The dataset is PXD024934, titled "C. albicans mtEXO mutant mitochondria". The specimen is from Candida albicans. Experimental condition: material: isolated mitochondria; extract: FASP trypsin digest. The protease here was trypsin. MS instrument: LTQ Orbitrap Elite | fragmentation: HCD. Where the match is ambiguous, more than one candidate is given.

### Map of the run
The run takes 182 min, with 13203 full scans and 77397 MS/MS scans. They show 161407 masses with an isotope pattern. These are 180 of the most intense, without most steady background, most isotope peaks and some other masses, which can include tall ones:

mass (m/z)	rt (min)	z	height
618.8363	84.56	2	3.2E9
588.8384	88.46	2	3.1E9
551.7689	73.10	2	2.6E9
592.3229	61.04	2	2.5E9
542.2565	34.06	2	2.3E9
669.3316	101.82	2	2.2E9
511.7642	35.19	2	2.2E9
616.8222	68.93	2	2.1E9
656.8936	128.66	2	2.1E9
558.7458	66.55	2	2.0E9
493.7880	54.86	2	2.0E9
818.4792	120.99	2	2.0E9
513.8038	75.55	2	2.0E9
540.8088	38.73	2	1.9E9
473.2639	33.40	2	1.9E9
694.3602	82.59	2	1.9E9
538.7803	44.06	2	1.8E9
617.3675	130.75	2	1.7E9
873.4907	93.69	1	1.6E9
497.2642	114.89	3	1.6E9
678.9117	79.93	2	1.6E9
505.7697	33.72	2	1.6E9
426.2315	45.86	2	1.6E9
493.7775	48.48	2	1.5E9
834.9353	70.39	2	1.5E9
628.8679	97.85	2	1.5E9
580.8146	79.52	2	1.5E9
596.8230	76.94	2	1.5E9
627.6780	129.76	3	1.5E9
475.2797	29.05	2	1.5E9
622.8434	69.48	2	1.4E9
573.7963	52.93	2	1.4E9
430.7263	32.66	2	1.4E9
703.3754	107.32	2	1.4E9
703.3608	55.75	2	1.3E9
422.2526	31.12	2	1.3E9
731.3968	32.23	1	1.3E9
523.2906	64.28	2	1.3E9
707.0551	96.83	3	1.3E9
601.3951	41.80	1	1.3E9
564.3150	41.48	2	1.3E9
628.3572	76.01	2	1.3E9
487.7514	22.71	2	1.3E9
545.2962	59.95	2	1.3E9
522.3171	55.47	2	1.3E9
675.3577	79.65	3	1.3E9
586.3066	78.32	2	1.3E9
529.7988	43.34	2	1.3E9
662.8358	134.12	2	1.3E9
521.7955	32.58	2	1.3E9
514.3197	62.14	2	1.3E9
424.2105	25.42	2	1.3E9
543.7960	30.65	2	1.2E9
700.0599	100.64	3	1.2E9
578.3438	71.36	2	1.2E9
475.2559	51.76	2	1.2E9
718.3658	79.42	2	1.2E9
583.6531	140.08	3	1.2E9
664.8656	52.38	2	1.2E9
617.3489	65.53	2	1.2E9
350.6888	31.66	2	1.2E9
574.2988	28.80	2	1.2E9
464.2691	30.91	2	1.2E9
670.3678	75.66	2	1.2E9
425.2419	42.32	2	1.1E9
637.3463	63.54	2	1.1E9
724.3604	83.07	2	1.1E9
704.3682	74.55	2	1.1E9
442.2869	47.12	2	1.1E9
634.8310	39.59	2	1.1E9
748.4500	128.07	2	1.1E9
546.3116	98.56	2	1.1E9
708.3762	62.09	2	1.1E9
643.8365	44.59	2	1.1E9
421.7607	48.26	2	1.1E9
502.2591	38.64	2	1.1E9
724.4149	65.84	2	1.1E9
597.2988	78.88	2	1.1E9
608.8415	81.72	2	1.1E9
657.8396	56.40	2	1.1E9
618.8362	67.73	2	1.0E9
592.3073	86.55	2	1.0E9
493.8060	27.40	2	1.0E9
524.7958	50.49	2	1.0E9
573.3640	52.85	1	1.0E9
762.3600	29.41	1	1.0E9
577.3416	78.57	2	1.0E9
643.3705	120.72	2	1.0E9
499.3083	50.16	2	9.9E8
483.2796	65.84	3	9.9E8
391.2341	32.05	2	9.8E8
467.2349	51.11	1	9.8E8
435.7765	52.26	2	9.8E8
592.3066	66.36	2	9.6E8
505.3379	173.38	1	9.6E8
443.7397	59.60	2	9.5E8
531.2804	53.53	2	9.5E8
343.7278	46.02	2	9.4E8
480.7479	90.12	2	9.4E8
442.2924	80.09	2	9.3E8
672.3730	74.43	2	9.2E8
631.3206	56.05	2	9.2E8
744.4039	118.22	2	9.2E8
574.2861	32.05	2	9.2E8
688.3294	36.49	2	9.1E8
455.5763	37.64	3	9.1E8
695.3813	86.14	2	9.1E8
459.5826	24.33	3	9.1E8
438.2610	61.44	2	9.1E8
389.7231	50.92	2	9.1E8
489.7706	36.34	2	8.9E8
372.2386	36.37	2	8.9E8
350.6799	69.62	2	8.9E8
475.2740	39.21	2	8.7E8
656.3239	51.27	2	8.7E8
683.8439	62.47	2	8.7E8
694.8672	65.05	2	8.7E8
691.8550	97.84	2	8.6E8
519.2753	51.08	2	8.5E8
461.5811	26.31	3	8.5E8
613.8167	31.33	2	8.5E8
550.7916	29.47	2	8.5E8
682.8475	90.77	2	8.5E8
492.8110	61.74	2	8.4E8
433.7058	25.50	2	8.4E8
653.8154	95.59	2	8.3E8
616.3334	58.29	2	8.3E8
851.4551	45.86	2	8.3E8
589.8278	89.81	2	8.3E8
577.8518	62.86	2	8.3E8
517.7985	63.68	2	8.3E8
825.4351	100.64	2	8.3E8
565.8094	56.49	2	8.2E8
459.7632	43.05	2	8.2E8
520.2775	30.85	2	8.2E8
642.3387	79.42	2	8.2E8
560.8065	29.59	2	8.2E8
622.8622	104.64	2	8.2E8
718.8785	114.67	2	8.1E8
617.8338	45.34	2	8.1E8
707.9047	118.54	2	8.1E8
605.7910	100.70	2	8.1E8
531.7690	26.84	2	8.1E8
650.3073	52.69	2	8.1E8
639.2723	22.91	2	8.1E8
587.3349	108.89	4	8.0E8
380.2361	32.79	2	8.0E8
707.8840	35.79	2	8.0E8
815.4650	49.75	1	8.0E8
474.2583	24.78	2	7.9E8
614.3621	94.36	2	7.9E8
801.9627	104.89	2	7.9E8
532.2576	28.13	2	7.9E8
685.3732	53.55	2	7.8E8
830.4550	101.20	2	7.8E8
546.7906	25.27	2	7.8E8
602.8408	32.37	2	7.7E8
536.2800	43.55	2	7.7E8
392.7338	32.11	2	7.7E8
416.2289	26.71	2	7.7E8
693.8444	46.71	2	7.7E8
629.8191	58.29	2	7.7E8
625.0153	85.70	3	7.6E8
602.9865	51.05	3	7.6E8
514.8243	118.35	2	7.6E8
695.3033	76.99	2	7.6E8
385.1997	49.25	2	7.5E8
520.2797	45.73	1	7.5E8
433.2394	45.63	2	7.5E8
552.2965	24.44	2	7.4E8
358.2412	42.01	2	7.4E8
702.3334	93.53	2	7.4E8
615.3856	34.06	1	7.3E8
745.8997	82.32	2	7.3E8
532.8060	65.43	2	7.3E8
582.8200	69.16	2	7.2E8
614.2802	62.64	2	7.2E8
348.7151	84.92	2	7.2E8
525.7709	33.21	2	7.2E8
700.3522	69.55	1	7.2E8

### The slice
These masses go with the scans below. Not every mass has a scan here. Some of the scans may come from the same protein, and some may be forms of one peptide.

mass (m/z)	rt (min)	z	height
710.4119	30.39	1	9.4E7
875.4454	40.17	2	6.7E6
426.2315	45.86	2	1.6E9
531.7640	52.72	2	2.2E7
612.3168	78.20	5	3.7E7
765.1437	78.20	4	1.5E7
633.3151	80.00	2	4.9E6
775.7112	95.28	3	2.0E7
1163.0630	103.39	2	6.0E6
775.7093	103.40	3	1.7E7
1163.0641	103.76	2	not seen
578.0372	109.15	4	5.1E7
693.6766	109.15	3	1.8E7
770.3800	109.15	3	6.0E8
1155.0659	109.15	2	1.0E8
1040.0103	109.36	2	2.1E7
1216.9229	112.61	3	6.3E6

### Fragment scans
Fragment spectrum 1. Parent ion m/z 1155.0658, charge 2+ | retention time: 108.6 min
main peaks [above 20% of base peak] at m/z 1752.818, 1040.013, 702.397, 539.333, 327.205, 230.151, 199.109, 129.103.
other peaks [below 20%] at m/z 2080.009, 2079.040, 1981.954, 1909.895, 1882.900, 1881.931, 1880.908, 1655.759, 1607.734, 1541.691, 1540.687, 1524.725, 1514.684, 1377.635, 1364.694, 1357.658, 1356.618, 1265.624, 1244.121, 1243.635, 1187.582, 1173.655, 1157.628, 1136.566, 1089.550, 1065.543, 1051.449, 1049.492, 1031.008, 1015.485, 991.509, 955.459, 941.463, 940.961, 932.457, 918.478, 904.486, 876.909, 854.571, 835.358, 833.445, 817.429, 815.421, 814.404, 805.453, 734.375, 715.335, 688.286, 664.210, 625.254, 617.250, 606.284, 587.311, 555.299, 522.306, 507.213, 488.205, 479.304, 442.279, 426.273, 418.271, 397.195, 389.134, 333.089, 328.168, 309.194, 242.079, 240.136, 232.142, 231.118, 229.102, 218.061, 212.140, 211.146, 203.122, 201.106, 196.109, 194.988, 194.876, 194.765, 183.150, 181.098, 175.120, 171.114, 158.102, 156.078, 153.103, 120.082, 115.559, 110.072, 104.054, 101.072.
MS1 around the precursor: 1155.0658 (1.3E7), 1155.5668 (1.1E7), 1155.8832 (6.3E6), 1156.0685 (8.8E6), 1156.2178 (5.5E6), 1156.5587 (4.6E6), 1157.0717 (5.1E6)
Top hit: MVPTKPMC(cam)VEAFTDYPPLGR (prob. 99%)
Matched peaks: int PTK 327.205, y15 1752.818, y6 702.397, y18²⁺ 1040.013, int PT 199.109, y5 539.333, int TK 230.151, a2 203.122, int LG 171.114, y16²⁺ iso1 941.463, y11 1265.624, b2 231.118, int PTK-H2O 309.194, y16²⁺ 940.961, y9 1065.543, y13 1524.725, y5-NH3 522.306, int PMC(cam) 389.134, y8 918.478, y1 175.120, y12 1364.694, F immonium 120.082, y15²⁺ 876.909, y7 817.429, y4 442.279, int TK-H2O 212.140, y14 1655.759, b3 328.168, y2 232.142, int PTKPM 555.299, b14 1607.734, M immonium 104.054, int VPTK 426.273, int PT-H2O 181.098, int PM-CO 201.106, int PTKPMC(cam) 715.335, y18-H2O²⁺ 1031.008, int PM 229.102, y19²⁺ 1089.550, int PMC(cam)V 488.205, int PMC(cam)VE 617.250, int PL 211.146, y17 1981.954, y16 1880.908, int PMC(cam)VEA 688.286, int PL-CO 183.150

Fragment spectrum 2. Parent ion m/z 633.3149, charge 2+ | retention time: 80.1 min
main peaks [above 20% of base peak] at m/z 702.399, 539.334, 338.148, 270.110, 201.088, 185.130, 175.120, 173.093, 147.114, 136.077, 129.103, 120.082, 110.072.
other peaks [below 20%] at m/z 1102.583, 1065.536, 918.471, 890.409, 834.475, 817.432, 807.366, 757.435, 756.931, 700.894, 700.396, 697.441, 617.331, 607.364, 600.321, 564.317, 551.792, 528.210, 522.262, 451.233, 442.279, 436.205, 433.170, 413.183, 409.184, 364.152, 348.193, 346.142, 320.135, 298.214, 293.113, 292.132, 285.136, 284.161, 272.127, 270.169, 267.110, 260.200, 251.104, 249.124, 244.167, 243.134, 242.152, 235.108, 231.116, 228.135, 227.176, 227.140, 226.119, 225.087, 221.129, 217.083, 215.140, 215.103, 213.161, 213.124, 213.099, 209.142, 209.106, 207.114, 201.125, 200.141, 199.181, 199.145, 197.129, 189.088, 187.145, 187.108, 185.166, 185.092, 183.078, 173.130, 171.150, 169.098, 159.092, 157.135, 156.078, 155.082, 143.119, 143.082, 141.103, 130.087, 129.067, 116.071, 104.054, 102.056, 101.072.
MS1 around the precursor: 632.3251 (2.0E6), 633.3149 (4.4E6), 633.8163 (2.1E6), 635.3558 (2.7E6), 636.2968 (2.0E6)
Relative to scan 1, this peptide measures about 1043.50 Da lighter. Shared peaks include that scan's y1, y4, y5, y6, y7, y8 and y9.
Top hit: EAFTDYPPLGR (prob. 99%)
Matched peaks: F immonium 120.082, Y immonium 136.077, y5 539.334, y6 702.399, y1 175.120, b2 201.088, a2 173.093, y7 817.432, y8-NH3²⁺ 451.233, y8 918.471, a1 102.056, y4 442.279, int FTD 364.152, b2-H2O 183.078, int FTD-H2O 346.142, y9 1065.536, y5²⁺ 270.169

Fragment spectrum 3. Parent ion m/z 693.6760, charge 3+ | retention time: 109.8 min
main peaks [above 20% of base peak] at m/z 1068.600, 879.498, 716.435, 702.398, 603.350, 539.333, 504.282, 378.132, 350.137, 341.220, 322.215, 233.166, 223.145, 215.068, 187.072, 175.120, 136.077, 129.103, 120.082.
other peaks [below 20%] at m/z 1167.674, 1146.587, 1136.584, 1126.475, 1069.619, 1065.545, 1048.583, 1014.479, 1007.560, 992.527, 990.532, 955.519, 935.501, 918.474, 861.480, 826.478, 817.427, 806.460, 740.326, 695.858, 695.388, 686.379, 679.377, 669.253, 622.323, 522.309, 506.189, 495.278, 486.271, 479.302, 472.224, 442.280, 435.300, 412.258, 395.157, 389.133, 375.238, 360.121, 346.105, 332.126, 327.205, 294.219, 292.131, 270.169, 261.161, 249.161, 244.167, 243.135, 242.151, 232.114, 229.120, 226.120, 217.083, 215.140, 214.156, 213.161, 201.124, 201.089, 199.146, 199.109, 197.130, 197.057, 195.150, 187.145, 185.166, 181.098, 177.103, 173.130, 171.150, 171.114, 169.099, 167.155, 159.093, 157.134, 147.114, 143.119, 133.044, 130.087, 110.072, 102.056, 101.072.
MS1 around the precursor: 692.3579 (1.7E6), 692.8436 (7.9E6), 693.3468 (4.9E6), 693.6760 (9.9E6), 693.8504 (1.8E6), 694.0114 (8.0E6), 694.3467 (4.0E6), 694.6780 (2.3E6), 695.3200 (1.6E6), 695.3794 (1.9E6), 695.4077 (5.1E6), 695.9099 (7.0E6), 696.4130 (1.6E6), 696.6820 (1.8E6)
Compared with scan 1, the neutral mass is about 230.11 Da lighter. The two peak together, so the shorter may have broken off the longer in the ion source. The peaks in common include scan 1's y1, y4, y5, y6, y7, y8 and y9.
Top hit: PTKPMC(cam)VEAFTDYPPLGR (prob. 99%)
Matched peaks: Y immonium 136.077, F immonium 120.082, y5 539.333, y6 702.398, y1 175.120, y4 442.280, y8 918.474, y5²⁺ 270.169, y7 817.427, a2 171.114, E immonium 102.056, y9 1065.545, int PMC(cam) 389.133, C(cam) immonium 133.044, b3 327.205, b9 1014.479, y5-NH3 522.309, b2 199.109, y10 1136.584, b2-H2O 181.098, b8²⁺ 472.224

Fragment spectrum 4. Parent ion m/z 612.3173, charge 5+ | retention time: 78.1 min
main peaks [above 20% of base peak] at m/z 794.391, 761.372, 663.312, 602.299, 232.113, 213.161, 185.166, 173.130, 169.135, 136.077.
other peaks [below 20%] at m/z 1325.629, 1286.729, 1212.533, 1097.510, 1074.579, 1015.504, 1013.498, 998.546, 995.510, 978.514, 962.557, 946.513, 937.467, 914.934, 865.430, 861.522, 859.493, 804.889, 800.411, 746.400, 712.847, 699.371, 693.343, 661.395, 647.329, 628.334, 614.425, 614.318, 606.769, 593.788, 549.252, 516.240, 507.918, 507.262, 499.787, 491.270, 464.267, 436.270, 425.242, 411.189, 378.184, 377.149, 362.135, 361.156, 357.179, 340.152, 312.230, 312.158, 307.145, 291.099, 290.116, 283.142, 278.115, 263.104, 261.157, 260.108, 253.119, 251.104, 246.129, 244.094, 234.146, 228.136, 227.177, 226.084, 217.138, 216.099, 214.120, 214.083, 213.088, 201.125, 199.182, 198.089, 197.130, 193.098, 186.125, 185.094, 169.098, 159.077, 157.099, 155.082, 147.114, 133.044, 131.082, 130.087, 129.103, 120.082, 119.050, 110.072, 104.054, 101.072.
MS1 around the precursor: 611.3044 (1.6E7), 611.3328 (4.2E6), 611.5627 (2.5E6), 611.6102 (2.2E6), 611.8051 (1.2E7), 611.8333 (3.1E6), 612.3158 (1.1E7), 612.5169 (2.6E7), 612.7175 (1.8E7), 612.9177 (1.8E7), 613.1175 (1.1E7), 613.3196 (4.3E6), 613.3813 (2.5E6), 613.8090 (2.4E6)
Top hit: VIVLNHPGQISAGYSPVLDC(cam)HTAHIAC(cam)K (prob. 99%)
Matched peaks: Y immonium 136.077, a2 185.166, b2 213.161, y13²⁺ 761.372, int PV-CO 169.135, y11²⁺ 663.312, int IS-CO 173.130, y1-H2O 129.103, y1 147.114, H immonium 110.072, y3 378.184, int IS 201.125, y2 307.145, int PV 197.130, y13³⁺ 507.918, C(cam) immonium 133.044, y14²⁺ 804.889, y10²⁺ 606.769, y12²⁺ 712.847, y1-NH3 130.087, y4 491.270, Q immonium 101.072, int SA 159.077, int SAG 216.099, y7 800.411, int SP 185.094, b3 312.230, y16²⁺ 914.934, int SA-CO 131.082, int PGQ 283.142, y6 699.371, int PVLD 425.242, int SP-CO 157.099, int YS 251.104, y8 937.467, int SAG-H2O 198.089, y10 1212.533, y3-NH3 361.156, int VLNH 464.267, int LN 228.136, y9²⁺ 549.252, y9 1097.510, b13 1286.729, y2-NH3 290.116, int PG 155.082

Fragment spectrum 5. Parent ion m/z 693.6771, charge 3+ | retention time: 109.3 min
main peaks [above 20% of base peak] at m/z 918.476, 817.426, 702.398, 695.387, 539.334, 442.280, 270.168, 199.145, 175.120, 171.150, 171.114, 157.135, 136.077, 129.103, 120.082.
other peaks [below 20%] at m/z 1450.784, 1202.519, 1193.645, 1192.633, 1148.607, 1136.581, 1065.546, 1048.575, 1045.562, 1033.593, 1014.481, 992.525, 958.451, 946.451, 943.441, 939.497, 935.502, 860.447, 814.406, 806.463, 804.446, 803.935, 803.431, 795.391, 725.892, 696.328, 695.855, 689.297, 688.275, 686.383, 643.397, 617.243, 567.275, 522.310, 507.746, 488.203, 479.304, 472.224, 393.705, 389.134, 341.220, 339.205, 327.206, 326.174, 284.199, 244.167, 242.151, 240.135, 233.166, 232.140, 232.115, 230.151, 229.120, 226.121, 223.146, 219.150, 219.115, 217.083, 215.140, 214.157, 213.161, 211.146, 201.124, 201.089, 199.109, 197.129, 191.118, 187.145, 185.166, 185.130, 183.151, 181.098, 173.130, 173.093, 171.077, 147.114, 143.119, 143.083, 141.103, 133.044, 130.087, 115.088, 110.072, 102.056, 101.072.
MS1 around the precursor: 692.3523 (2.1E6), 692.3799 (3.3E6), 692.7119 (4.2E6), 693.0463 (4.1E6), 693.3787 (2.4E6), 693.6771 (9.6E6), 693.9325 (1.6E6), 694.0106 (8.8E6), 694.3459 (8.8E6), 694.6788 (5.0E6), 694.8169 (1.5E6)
The same precursor as scan 3. The peaks in common include that scan's y4, y5, y5²⁺, y6, y7, y8, y9 and y10.
Top hit: PTKPMC(cam)VEAFTDYPPLGR (prob. 99%)
Matched peaks: y5 539.334, F immonium 120.082, Y immonium 136.077, y6 702.398, y4 442.280, y8 918.476, y7 817.426, y1 175.120, y5²⁺ 270.168, a2 171.114, b3 327.206, int TD 217.083, E immonium 102.056, int VE-CO 201.124, b9 1014.481, C(cam) immonium 133.044, b2 199.109, y9 1065.546, int PMC(cam) 389.134, y5-NH3 522.310, int VE 229.120, int EA 201.089, y10 1136.581, b2-H2O 181.098, int PMC(cam)V 488.203, int PMC(cam)VE 617.243, b8 943.441, int PL 211.146, int PL-CO 183.151, y2 232.140, int EA-CO 173.093, int TK 230.151, b8²⁺ 472.224, int AF-CO 191.118, b9²⁺ 507.746, b7 814.406, int AF 219.115

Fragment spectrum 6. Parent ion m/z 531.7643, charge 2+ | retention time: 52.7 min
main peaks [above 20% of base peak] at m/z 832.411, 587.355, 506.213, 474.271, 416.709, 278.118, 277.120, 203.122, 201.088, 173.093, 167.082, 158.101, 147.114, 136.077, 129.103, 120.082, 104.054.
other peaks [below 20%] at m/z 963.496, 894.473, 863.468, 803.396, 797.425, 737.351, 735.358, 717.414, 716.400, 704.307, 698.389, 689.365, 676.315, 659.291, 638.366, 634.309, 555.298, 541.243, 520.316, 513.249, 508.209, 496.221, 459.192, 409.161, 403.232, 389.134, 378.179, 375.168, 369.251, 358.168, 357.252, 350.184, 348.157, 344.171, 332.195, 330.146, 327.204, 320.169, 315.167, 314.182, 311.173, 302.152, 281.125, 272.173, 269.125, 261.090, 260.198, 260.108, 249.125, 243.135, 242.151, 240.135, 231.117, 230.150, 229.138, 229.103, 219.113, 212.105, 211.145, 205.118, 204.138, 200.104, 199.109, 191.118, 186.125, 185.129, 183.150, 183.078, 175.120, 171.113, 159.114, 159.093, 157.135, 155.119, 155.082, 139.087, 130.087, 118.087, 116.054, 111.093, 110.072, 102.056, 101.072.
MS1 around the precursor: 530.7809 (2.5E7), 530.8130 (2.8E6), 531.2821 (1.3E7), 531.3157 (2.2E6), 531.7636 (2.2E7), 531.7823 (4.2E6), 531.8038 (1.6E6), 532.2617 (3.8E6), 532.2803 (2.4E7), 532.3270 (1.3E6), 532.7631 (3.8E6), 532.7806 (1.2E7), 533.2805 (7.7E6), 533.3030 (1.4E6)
Against scan 1, this peptide measures about 1246.60 Da lighter. The peaks in common include scan 1's b2. Moved by the same mass: that scan's y12 to 118.087 (y1 here), y13 to 278.118 (y2 here), y14 to 409.161 (y3 here), y15 to 506.213 (y4 here), y16 to 634.309 (y5 here).
Top hit: MVPTKPMC(cam)V (prob. 99%)
Matched peaks: a2 203.122, y4 506.213, y2 278.118, y7²⁺ 416.709, M immonium 104.054, y7 832.411, y6 735.358, b2 231.117, y5 634.309, int PMC(cam) 389.134, int PTK 327.204, int PTKPM 555.298, y1 118.087, y2-H2O 260.108, y3 409.161

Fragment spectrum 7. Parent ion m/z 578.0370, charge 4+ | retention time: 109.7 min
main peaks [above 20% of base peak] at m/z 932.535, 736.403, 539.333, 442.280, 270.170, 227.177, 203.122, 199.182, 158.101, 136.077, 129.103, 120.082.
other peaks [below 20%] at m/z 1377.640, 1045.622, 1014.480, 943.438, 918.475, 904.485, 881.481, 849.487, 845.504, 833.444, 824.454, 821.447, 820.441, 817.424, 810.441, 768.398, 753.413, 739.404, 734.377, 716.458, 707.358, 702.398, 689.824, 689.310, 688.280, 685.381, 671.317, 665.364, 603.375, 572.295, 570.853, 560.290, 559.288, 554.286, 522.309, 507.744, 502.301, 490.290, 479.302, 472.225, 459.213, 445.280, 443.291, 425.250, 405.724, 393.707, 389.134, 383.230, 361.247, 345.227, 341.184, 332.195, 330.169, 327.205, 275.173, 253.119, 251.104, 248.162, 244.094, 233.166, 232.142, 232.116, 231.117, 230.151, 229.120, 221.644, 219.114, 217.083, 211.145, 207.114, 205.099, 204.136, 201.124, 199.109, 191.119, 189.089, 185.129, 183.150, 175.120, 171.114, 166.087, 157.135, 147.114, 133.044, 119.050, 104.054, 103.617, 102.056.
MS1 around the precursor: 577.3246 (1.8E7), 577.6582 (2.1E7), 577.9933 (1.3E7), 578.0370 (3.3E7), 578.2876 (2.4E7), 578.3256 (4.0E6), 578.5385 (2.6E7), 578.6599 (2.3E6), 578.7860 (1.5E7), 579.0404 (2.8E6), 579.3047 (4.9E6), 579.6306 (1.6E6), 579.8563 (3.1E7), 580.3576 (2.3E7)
Same neutral mass as scan 1, in a different charge state. Shared peaks include that scan's b2, y1, y2, y4, y5, y6, y7 and y8.
Top hit: MVPTKPMC(cam)VEAFTDYPPLGR (prob. 90%)
Matched peaks: Y immonium 136.077, F immonium 120.082, a2 203.122, y5 539.333, y4 442.280, y5²⁺ 270.170, b2 231.117, M immonium 104.054, y6 702.398, int TD 217.083, y1 175.120, int PTK 327.205, y7 817.424, y4²⁺ 221.644, y4-NH3 425.250, int PL-CO 183.150, int PT 199.109, y8 918.475, int LG 171.114, int VE-CO 201.124, y5-NH3 522.309, E immonium 102.056, int AF 219.114, y3 345.227, int PMC(cam) 389.134, int PMC(cam)VEA 688.280, int TD-CO 189.089, int TK 230.151, int AF-CO 191.119, int PL 211.145, y2 232.142, int VE 229.120, C(cam) immonium 133.044

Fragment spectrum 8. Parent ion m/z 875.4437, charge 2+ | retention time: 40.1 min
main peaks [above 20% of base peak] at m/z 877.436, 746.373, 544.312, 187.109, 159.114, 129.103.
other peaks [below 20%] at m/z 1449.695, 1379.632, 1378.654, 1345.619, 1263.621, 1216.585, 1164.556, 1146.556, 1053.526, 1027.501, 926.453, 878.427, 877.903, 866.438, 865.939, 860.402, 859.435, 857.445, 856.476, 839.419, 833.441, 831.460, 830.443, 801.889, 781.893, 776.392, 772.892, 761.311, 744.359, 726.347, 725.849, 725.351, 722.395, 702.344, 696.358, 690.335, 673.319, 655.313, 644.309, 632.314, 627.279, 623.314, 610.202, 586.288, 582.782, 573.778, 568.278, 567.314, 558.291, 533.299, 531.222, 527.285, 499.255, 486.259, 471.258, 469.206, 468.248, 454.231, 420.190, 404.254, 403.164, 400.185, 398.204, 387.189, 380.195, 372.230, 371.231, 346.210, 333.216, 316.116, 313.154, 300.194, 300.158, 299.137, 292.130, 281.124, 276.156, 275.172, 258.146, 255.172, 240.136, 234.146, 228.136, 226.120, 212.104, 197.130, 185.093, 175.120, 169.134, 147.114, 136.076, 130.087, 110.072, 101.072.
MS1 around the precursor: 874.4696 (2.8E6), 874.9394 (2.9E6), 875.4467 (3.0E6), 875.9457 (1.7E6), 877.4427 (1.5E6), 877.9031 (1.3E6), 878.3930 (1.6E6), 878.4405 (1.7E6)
Top hit: none found
A peptide near this m/z would explain some peaks: SVIADVHTTEYEKEK (2+), giving y1 147.114, b2 187.109, y2 276.156, b3 300.194, b4 371.231, y3 404.254, b5 486.259, y5 696.358, y7 926.453, y8 1027.501, b10 1053.526, y9 1164.556, b11 1216.585, y10 1263.621, b12 1345.619, y11 1378.654, y12 1449.695

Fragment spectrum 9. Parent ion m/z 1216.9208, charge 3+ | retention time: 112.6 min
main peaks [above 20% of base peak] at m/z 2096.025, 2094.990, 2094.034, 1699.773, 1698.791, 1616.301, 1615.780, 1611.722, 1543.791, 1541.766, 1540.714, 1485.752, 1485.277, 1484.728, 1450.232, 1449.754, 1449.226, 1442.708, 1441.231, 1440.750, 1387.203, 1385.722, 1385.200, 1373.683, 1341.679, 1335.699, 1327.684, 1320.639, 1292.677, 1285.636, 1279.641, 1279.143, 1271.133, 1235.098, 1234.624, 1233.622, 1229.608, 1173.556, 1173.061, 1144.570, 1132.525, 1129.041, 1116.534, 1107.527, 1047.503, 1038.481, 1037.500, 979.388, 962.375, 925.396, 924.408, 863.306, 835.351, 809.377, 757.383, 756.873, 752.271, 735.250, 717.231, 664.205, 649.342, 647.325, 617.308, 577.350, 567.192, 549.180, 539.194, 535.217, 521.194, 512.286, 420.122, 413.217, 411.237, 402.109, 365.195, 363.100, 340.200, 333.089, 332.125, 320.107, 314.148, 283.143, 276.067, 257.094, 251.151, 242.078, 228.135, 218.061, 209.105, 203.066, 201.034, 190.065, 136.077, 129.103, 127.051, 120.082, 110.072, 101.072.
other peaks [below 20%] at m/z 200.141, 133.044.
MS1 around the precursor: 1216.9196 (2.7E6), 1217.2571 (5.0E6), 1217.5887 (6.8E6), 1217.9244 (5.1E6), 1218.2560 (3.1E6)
Top hit: GC(cam)DSFNAQVIVLNHPGQISAGYSPVLDC(cam)HTAHIA (prob. 99%)
Matched peaks: H immonium 110.072, b2 218.061, y24²⁺ iso1 1279.641, y11 iso1 1234.624, F immonium 120.082, y7 809.377, y11 1233.622, y20²⁺ 1047.503, y20 2094.034, b6-NH3 664.205, y25²⁺ 1335.699, b3 333.089, y29²⁺ 1541.766, b7-NH3 735.250, y12 1320.639, Q immonium 101.072, b4 420.122, y24²⁺ 1279.143, y27-NH3²⁺ 1440.750, b7 752.271, y8 924.408, y23²⁺ 1229.608, y14 1540.714, b11-H2O 1173.556, b9-NH3 962.375, y3 340.200, a5 539.194, int PGQ 283.143, b5 567.192, y4 411.237, y6 649.342, y21-NH3²⁺ 1107.527, y9 1037.500, b8-NH3 863.306, y5 512.286, y26²⁺ 1385.200, int NAQ 314.148, b5-H2O 549.180, b4-H2O 402.109, int DS 203.066, int C(cam)D 276.067, int LNH 365.195, int AH 209.105, Y immonium 136.077, int HI 251.151, y22²⁺ 1173.061, y16 1698.791, int NAQV 413.217, int C(cam)DS 363.100, b9 979.388, int QV 228.135, y27²⁺ 1449.226, a2 190.065, y11²⁺ 617.308, y32³⁺ 1144.570, int QV-CO 200.141, C(cam) immonium 133.044

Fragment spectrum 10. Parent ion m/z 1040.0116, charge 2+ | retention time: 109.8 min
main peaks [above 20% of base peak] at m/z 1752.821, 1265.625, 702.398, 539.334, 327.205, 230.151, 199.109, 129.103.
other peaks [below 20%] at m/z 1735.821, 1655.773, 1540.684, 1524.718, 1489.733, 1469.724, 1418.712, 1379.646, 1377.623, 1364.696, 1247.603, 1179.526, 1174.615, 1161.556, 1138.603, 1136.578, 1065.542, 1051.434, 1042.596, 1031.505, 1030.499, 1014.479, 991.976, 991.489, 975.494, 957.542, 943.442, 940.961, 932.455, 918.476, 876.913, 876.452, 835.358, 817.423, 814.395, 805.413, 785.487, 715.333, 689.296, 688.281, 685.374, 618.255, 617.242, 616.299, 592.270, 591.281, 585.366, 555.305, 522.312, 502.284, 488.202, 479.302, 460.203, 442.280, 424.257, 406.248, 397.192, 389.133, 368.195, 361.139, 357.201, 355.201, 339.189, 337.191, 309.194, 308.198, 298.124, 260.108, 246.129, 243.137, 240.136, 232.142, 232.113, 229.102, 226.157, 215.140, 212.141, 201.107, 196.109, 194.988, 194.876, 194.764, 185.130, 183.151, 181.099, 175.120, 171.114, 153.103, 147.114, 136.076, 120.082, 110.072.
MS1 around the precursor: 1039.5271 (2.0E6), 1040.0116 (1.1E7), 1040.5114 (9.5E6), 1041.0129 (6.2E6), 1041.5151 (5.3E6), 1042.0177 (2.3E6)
The same neutral mass as scan 5, at another charge and at about the same time. Recurring here: scan 5's y2, y4, y5, y6, y7, y8, y9 and y10.
Top hit: PTKPMC(cam)VEAFTDYPPLGR (prob. 99%)
Matched peaks: y6 702.398, y15 1752.821, y5 539.334, int TK 230.151, b3 327.205, b2 199.109, y11 1265.625, a2 171.114, y16²⁺ 940.961, y10 1136.578, int PMC(cam) 389.133, y9 1065.542, y8 918.476, y12 1364.696, y13 1524.718, y15²⁺ 876.913, int PMC(cam)V 488.202, y1 175.120, int TK-H2O 212.141, y5-NH3 522.312, int PM-CO 201.107, y4 442.280, y14 1655.773, y7 817.423, b12 1377.623, y2 232.142, int PM 229.102, int PMC(cam)VE 617.242, int PMC(cam)VEA 688.281, b3-H2O 309.194, precursor-NH3²⁺ 1031.505, Y immonium 136.076, b13 1540.684, y16-NH3²⁺ 932.455, b7 814.395, F immonium 120.082, b8 943.442, b9 1014.479, b6 715.333, b5 555.305, b4 424.257, int PPL 308.198, int C(cam)V 260.108, y17²⁺ 991.489, int C(cam)V-CO 232.113, y6-NH3 685.374, int KPM 357.201, y11-H2O 1247.603, b2-H2O 181.099, b4-H2O 406.248, int KP 226.157, b10 1161.556

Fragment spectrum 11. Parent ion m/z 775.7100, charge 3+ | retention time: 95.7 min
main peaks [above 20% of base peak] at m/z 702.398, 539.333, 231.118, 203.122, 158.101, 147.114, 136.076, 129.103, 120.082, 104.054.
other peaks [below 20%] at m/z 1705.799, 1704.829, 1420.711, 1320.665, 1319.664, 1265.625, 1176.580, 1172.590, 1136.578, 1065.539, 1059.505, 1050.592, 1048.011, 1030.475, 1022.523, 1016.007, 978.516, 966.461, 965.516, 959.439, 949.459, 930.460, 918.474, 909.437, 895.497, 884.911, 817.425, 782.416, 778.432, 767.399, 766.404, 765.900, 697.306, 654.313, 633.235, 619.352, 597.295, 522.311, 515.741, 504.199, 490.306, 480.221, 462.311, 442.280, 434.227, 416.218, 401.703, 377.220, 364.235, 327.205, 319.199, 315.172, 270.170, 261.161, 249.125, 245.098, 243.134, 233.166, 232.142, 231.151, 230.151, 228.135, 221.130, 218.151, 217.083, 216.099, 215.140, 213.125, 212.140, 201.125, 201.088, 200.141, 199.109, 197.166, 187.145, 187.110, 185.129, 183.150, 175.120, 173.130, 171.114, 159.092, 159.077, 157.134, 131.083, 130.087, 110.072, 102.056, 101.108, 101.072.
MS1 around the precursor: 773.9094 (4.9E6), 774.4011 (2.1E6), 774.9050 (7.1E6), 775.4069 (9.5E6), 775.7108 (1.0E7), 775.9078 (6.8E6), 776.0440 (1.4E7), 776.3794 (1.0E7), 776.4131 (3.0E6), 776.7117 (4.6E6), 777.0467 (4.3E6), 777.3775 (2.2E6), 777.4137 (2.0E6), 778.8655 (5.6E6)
Relative to scan 7, the neutral mass is about 15.99 Da heavier. Recurring here: that scan's y1, y2, y4, y5, y5²⁺, y6, y7 and y8.
Top hit: MVPTKPM(ox)C(cam)VEAFTDYPPLGR (prob. 99%)
Matched peaks: a2 203.122, y5 539.333, y6 702.398, F immonium 120.082, Y immonium 136.076, M immonium 104.054, b2 231.118, y8 918.474, y4 442.280, y7 817.425, y5²⁺ 270.170, y18²⁺ 1048.011, int PTK 327.205, y9 1065.539, y1 175.120, y10 1136.578, y11 1265.625, y5-NH3 522.311, y18-CH4SO²⁺ 1016.007, K immonium 101.108, E immonium 102.056, y15²⁺ 884.911, int PM(ox)C(cam)V 504.199, y2 232.142
Probably co-isolated: KTFIEYLGYDTAK (2+), giving y1 147.114, y2 218.151, b2 230.151, y3 319.199, b3 377.220, y4 434.227, b4 490.306, y5 597.295, b5 619.352, y6 654.313, y7 767.399, b6 782.416, b7 895.497, y8 930.460, y9 1059.505, y10 1172.590, y11 1319.664, y12 1420.711

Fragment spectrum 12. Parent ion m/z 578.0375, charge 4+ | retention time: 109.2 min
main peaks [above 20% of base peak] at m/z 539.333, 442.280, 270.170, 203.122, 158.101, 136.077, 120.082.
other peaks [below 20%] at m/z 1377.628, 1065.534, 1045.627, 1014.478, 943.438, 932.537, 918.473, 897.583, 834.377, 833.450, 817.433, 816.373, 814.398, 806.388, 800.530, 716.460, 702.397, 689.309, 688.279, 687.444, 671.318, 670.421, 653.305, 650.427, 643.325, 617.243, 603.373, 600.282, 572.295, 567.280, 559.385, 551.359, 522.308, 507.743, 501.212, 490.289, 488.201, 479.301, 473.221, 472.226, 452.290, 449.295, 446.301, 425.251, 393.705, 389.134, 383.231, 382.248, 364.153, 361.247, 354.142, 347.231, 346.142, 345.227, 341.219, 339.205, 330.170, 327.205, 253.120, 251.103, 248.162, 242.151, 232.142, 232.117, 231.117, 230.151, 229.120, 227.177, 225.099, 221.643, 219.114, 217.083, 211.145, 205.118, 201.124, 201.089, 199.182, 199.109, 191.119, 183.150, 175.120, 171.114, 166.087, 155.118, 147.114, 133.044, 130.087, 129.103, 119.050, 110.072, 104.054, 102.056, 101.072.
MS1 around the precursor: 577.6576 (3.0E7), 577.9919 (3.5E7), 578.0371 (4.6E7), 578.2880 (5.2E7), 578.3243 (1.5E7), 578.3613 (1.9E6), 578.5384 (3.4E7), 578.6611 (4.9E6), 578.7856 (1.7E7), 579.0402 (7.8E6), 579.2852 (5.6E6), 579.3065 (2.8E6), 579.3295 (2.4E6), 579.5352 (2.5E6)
Same precursor as scan 7. The peaks in common include that scan's y3, y4, y4²⁺, y5, y5²⁺, y6, y7 and y8.
Top hit: MVPTKPMC(cam)VEAFTDYPPLGR (prob. 99%)
Matched peaks: Y immonium 136.077, a2 203.122, y5 539.333, y4 442.280, F immonium 120.082, y5²⁺ 270.170, b2 231.117, int PL-CO 183.150, M immonium 104.054, y6 702.397, int PL 211.145, y7 817.433, int PTK 327.205, int VE-CO 201.124, y4²⁺ 221.643, int TD 217.083, y1 175.120, int PT 199.109, y8 918.473, int PMC(cam) 389.134, int AF-CO 191.119, y4-NH3 425.251, y5-NH3 522.308, y3 345.227, int TK 230.151, int LG 171.114, C(cam) immonium 133.044, int VE 229.120, int FTD-H2O 346.142, E immonium 102.056, int AF 219.114, int FTD 364.153, int PMC(cam)VEA 688.279, int PMC(cam)VE 617.243, int PMC(cam)V 488.201, y2 232.142, b8²⁺ 473.221, int EA 201.089, y9 1065.534

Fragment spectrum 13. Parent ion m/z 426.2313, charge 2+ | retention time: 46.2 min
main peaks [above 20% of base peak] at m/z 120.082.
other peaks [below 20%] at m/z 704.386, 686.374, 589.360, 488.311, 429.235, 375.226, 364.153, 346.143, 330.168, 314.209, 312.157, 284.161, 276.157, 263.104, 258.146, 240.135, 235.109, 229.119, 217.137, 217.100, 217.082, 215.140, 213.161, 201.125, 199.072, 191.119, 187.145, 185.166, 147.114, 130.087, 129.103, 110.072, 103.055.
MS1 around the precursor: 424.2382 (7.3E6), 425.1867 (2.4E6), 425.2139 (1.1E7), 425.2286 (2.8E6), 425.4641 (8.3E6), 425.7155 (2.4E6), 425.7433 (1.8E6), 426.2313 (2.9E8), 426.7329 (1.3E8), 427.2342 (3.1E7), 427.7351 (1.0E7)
Top hit: FDTLVEK (prob. 99%)
Matched peaks: F immonium 120.082, y2 276.157, y2-H2O 258.146, a2 235.109, y3 375.226, int DTL-H2O 312.157, y1 147.114, y6 704.386, y5 589.360, int TL 215.140, b2 263.104, int DTL 330.168, y1-H2O 129.103, int TL-CO 187.145, y1-NH3 130.087, y6-H2O 686.374, y4 488.311, int TLV 314.209, int DTLV 429.235, int VE 229.119, b3-H2O 346.143, b3 364.153, int DT 217.082, int LV 213.161, int LV-CO 185.166, int DT-H2O 199.072, int VE-CO 201.125

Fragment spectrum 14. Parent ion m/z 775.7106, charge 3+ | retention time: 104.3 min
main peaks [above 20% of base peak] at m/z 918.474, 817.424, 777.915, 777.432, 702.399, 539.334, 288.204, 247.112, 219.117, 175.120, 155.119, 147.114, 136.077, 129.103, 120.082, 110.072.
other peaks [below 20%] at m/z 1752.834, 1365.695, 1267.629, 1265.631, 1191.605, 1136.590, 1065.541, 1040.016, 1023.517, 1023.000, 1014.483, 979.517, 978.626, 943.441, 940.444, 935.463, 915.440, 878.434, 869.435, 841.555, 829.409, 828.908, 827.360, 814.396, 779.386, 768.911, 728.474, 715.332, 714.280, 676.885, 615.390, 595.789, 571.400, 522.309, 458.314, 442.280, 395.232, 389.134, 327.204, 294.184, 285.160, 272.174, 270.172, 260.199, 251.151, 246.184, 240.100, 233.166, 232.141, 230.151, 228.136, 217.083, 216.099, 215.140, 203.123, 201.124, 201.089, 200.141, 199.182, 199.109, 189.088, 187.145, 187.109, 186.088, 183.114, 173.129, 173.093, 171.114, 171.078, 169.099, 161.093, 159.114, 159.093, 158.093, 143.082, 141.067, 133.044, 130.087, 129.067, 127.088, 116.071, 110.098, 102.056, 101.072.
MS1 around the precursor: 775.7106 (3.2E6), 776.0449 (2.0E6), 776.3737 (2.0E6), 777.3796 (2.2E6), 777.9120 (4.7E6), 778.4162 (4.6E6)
The same precursor as scan 11, but 9 min later. A modification may sit on another residue here, which would move the fragments between the two sites. Recurring here: that scan's y5, y5²⁺, y6, y7, y8, y9, y10 and y11.
Top hit: M(ox)VPTKPMC(cam)VEAFTDYPPLGR (prob. 98%)
Matched peaks: a2 219.117, y5 539.334, F immonium 120.082, Y immonium 136.077, y6 702.399, b2 247.112, y8 918.474, y1 175.120, y7 817.424, y9 1065.541, y1-NH3 158.093, int PTK 327.204, y4 442.280, b8-H2O 943.441, y10 1136.590, y5²⁺ 270.172, E immonium 102.056, y11 1265.631, y15 1752.834, y5-NH3 522.309, y2 232.141, int PTKPMC(cam) 715.332, C(cam) immonium 133.044, int PMC(cam) 389.134, y18²⁺ 1040.016, b2-CH4SO 183.114

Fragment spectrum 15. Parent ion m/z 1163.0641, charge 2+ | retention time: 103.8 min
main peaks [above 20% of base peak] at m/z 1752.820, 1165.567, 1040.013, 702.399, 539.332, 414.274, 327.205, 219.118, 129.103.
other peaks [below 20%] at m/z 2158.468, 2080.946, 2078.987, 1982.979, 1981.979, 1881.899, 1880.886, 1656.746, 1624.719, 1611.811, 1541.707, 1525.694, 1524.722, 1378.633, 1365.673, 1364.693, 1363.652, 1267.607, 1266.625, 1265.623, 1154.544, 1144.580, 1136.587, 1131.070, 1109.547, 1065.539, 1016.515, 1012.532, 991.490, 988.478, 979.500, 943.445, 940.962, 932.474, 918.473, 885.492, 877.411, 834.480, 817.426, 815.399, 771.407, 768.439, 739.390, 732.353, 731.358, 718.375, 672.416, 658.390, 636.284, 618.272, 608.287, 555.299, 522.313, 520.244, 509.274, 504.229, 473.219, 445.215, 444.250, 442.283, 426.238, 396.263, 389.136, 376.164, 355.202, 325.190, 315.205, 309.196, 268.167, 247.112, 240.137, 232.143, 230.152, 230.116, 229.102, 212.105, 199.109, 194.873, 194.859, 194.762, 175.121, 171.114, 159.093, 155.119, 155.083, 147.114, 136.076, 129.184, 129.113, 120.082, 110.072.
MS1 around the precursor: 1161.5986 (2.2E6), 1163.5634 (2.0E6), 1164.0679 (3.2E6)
The same neutral mass as scan 14, in a different charge state. The peaks in common include scan 14's y6, y7, y8, y9, y10, y11, y15 and y18²⁺.
Top hit: M(ox)VPTKPMC(cam)VEAFTDYPPLGR (prob. 99%)
Matched peaks: int PTK 327.205, y15 1752.820, y6 702.399, a2 219.118, y5 539.332, y18²⁺ 1040.013, b2 247.112, precursor-CH4SO²⁺ 1131.070, y1 175.121, y16²⁺ 940.962, int PTK-H2O 309.196, y10 1136.587, y12 1364.693, y11 iso1 1266.625, y11 1265.623, y8 918.473, y18 2078.987, y4 442.283, int PMC(cam) 389.136, y9 1065.539, Y immonium 136.076, F immonium 120.082, y13 1524.722, y17 iso1 1982.979, int PLG 268.167, b5-H2O 555.299, R immonium 129.113, y17²⁺ 991.490, y7 817.426, y17 1981.979, b2-H2O 229.102, y5-NH3 522.313, b4 445.215, precursor-NH3²⁺ 1154.544, y2 232.143

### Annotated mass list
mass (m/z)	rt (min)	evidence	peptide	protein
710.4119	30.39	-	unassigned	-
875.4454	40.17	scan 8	unassigned	-
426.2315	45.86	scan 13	FDTLVEK	TEF1
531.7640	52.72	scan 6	MVPTKPMC(cam)V	TEF1
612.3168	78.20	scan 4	VIVLNHPGQISAGYSPVLDC(cam)HTAHIAC(cam)K	TEF1
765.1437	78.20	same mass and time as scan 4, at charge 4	VIVLNHPGQISAGYSPVLDC(cam)HTAHIAC(cam)K	TEF1
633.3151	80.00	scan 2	EAFTDYPPLGR	TEF1
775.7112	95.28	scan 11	MVPTKPM(ox)C(cam)VEAFTDYPPLGR	TEF1
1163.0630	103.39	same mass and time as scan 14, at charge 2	M(ox)VPTKPMC(cam)VEAFTDYPPLGR	TEF1
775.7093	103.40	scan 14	M(ox)VPTKPMC(cam)VEAFTDYPPLGR	TEF1
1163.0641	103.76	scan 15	M(ox)VPTKPMC(cam)VEAFTDYPPLGR	TEF1
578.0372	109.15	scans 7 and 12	MVPTKPMC(cam)VEAFTDYPPLGR	TEF1
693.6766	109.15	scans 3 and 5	PTKPMC(cam)VEAFTDYPPLGR	TEF1
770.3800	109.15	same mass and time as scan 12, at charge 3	MVPTKPMC(cam)VEAFTDYPPLGR	TEF1
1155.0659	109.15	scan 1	MVPTKPMC(cam)VEAFTDYPPLGR	TEF1
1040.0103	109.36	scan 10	PTKPMC(cam)VEAFTDYPPLGR	TEF1
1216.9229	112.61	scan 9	GC(cam)DSFNAQVIVLNHPGQISAGYSPVLDC(cam)HTAHIA	TEF1

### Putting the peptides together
- Scans 1, 2, 3, 4, 5, 6, 7, 9, 10, 11, 12, 13, 14 and 15: 7 peptides of Elongation factor 1-alpha 1 (TEF1, P0CY35). These scans cover residues 334-376 and 402-421 of its 458 residues.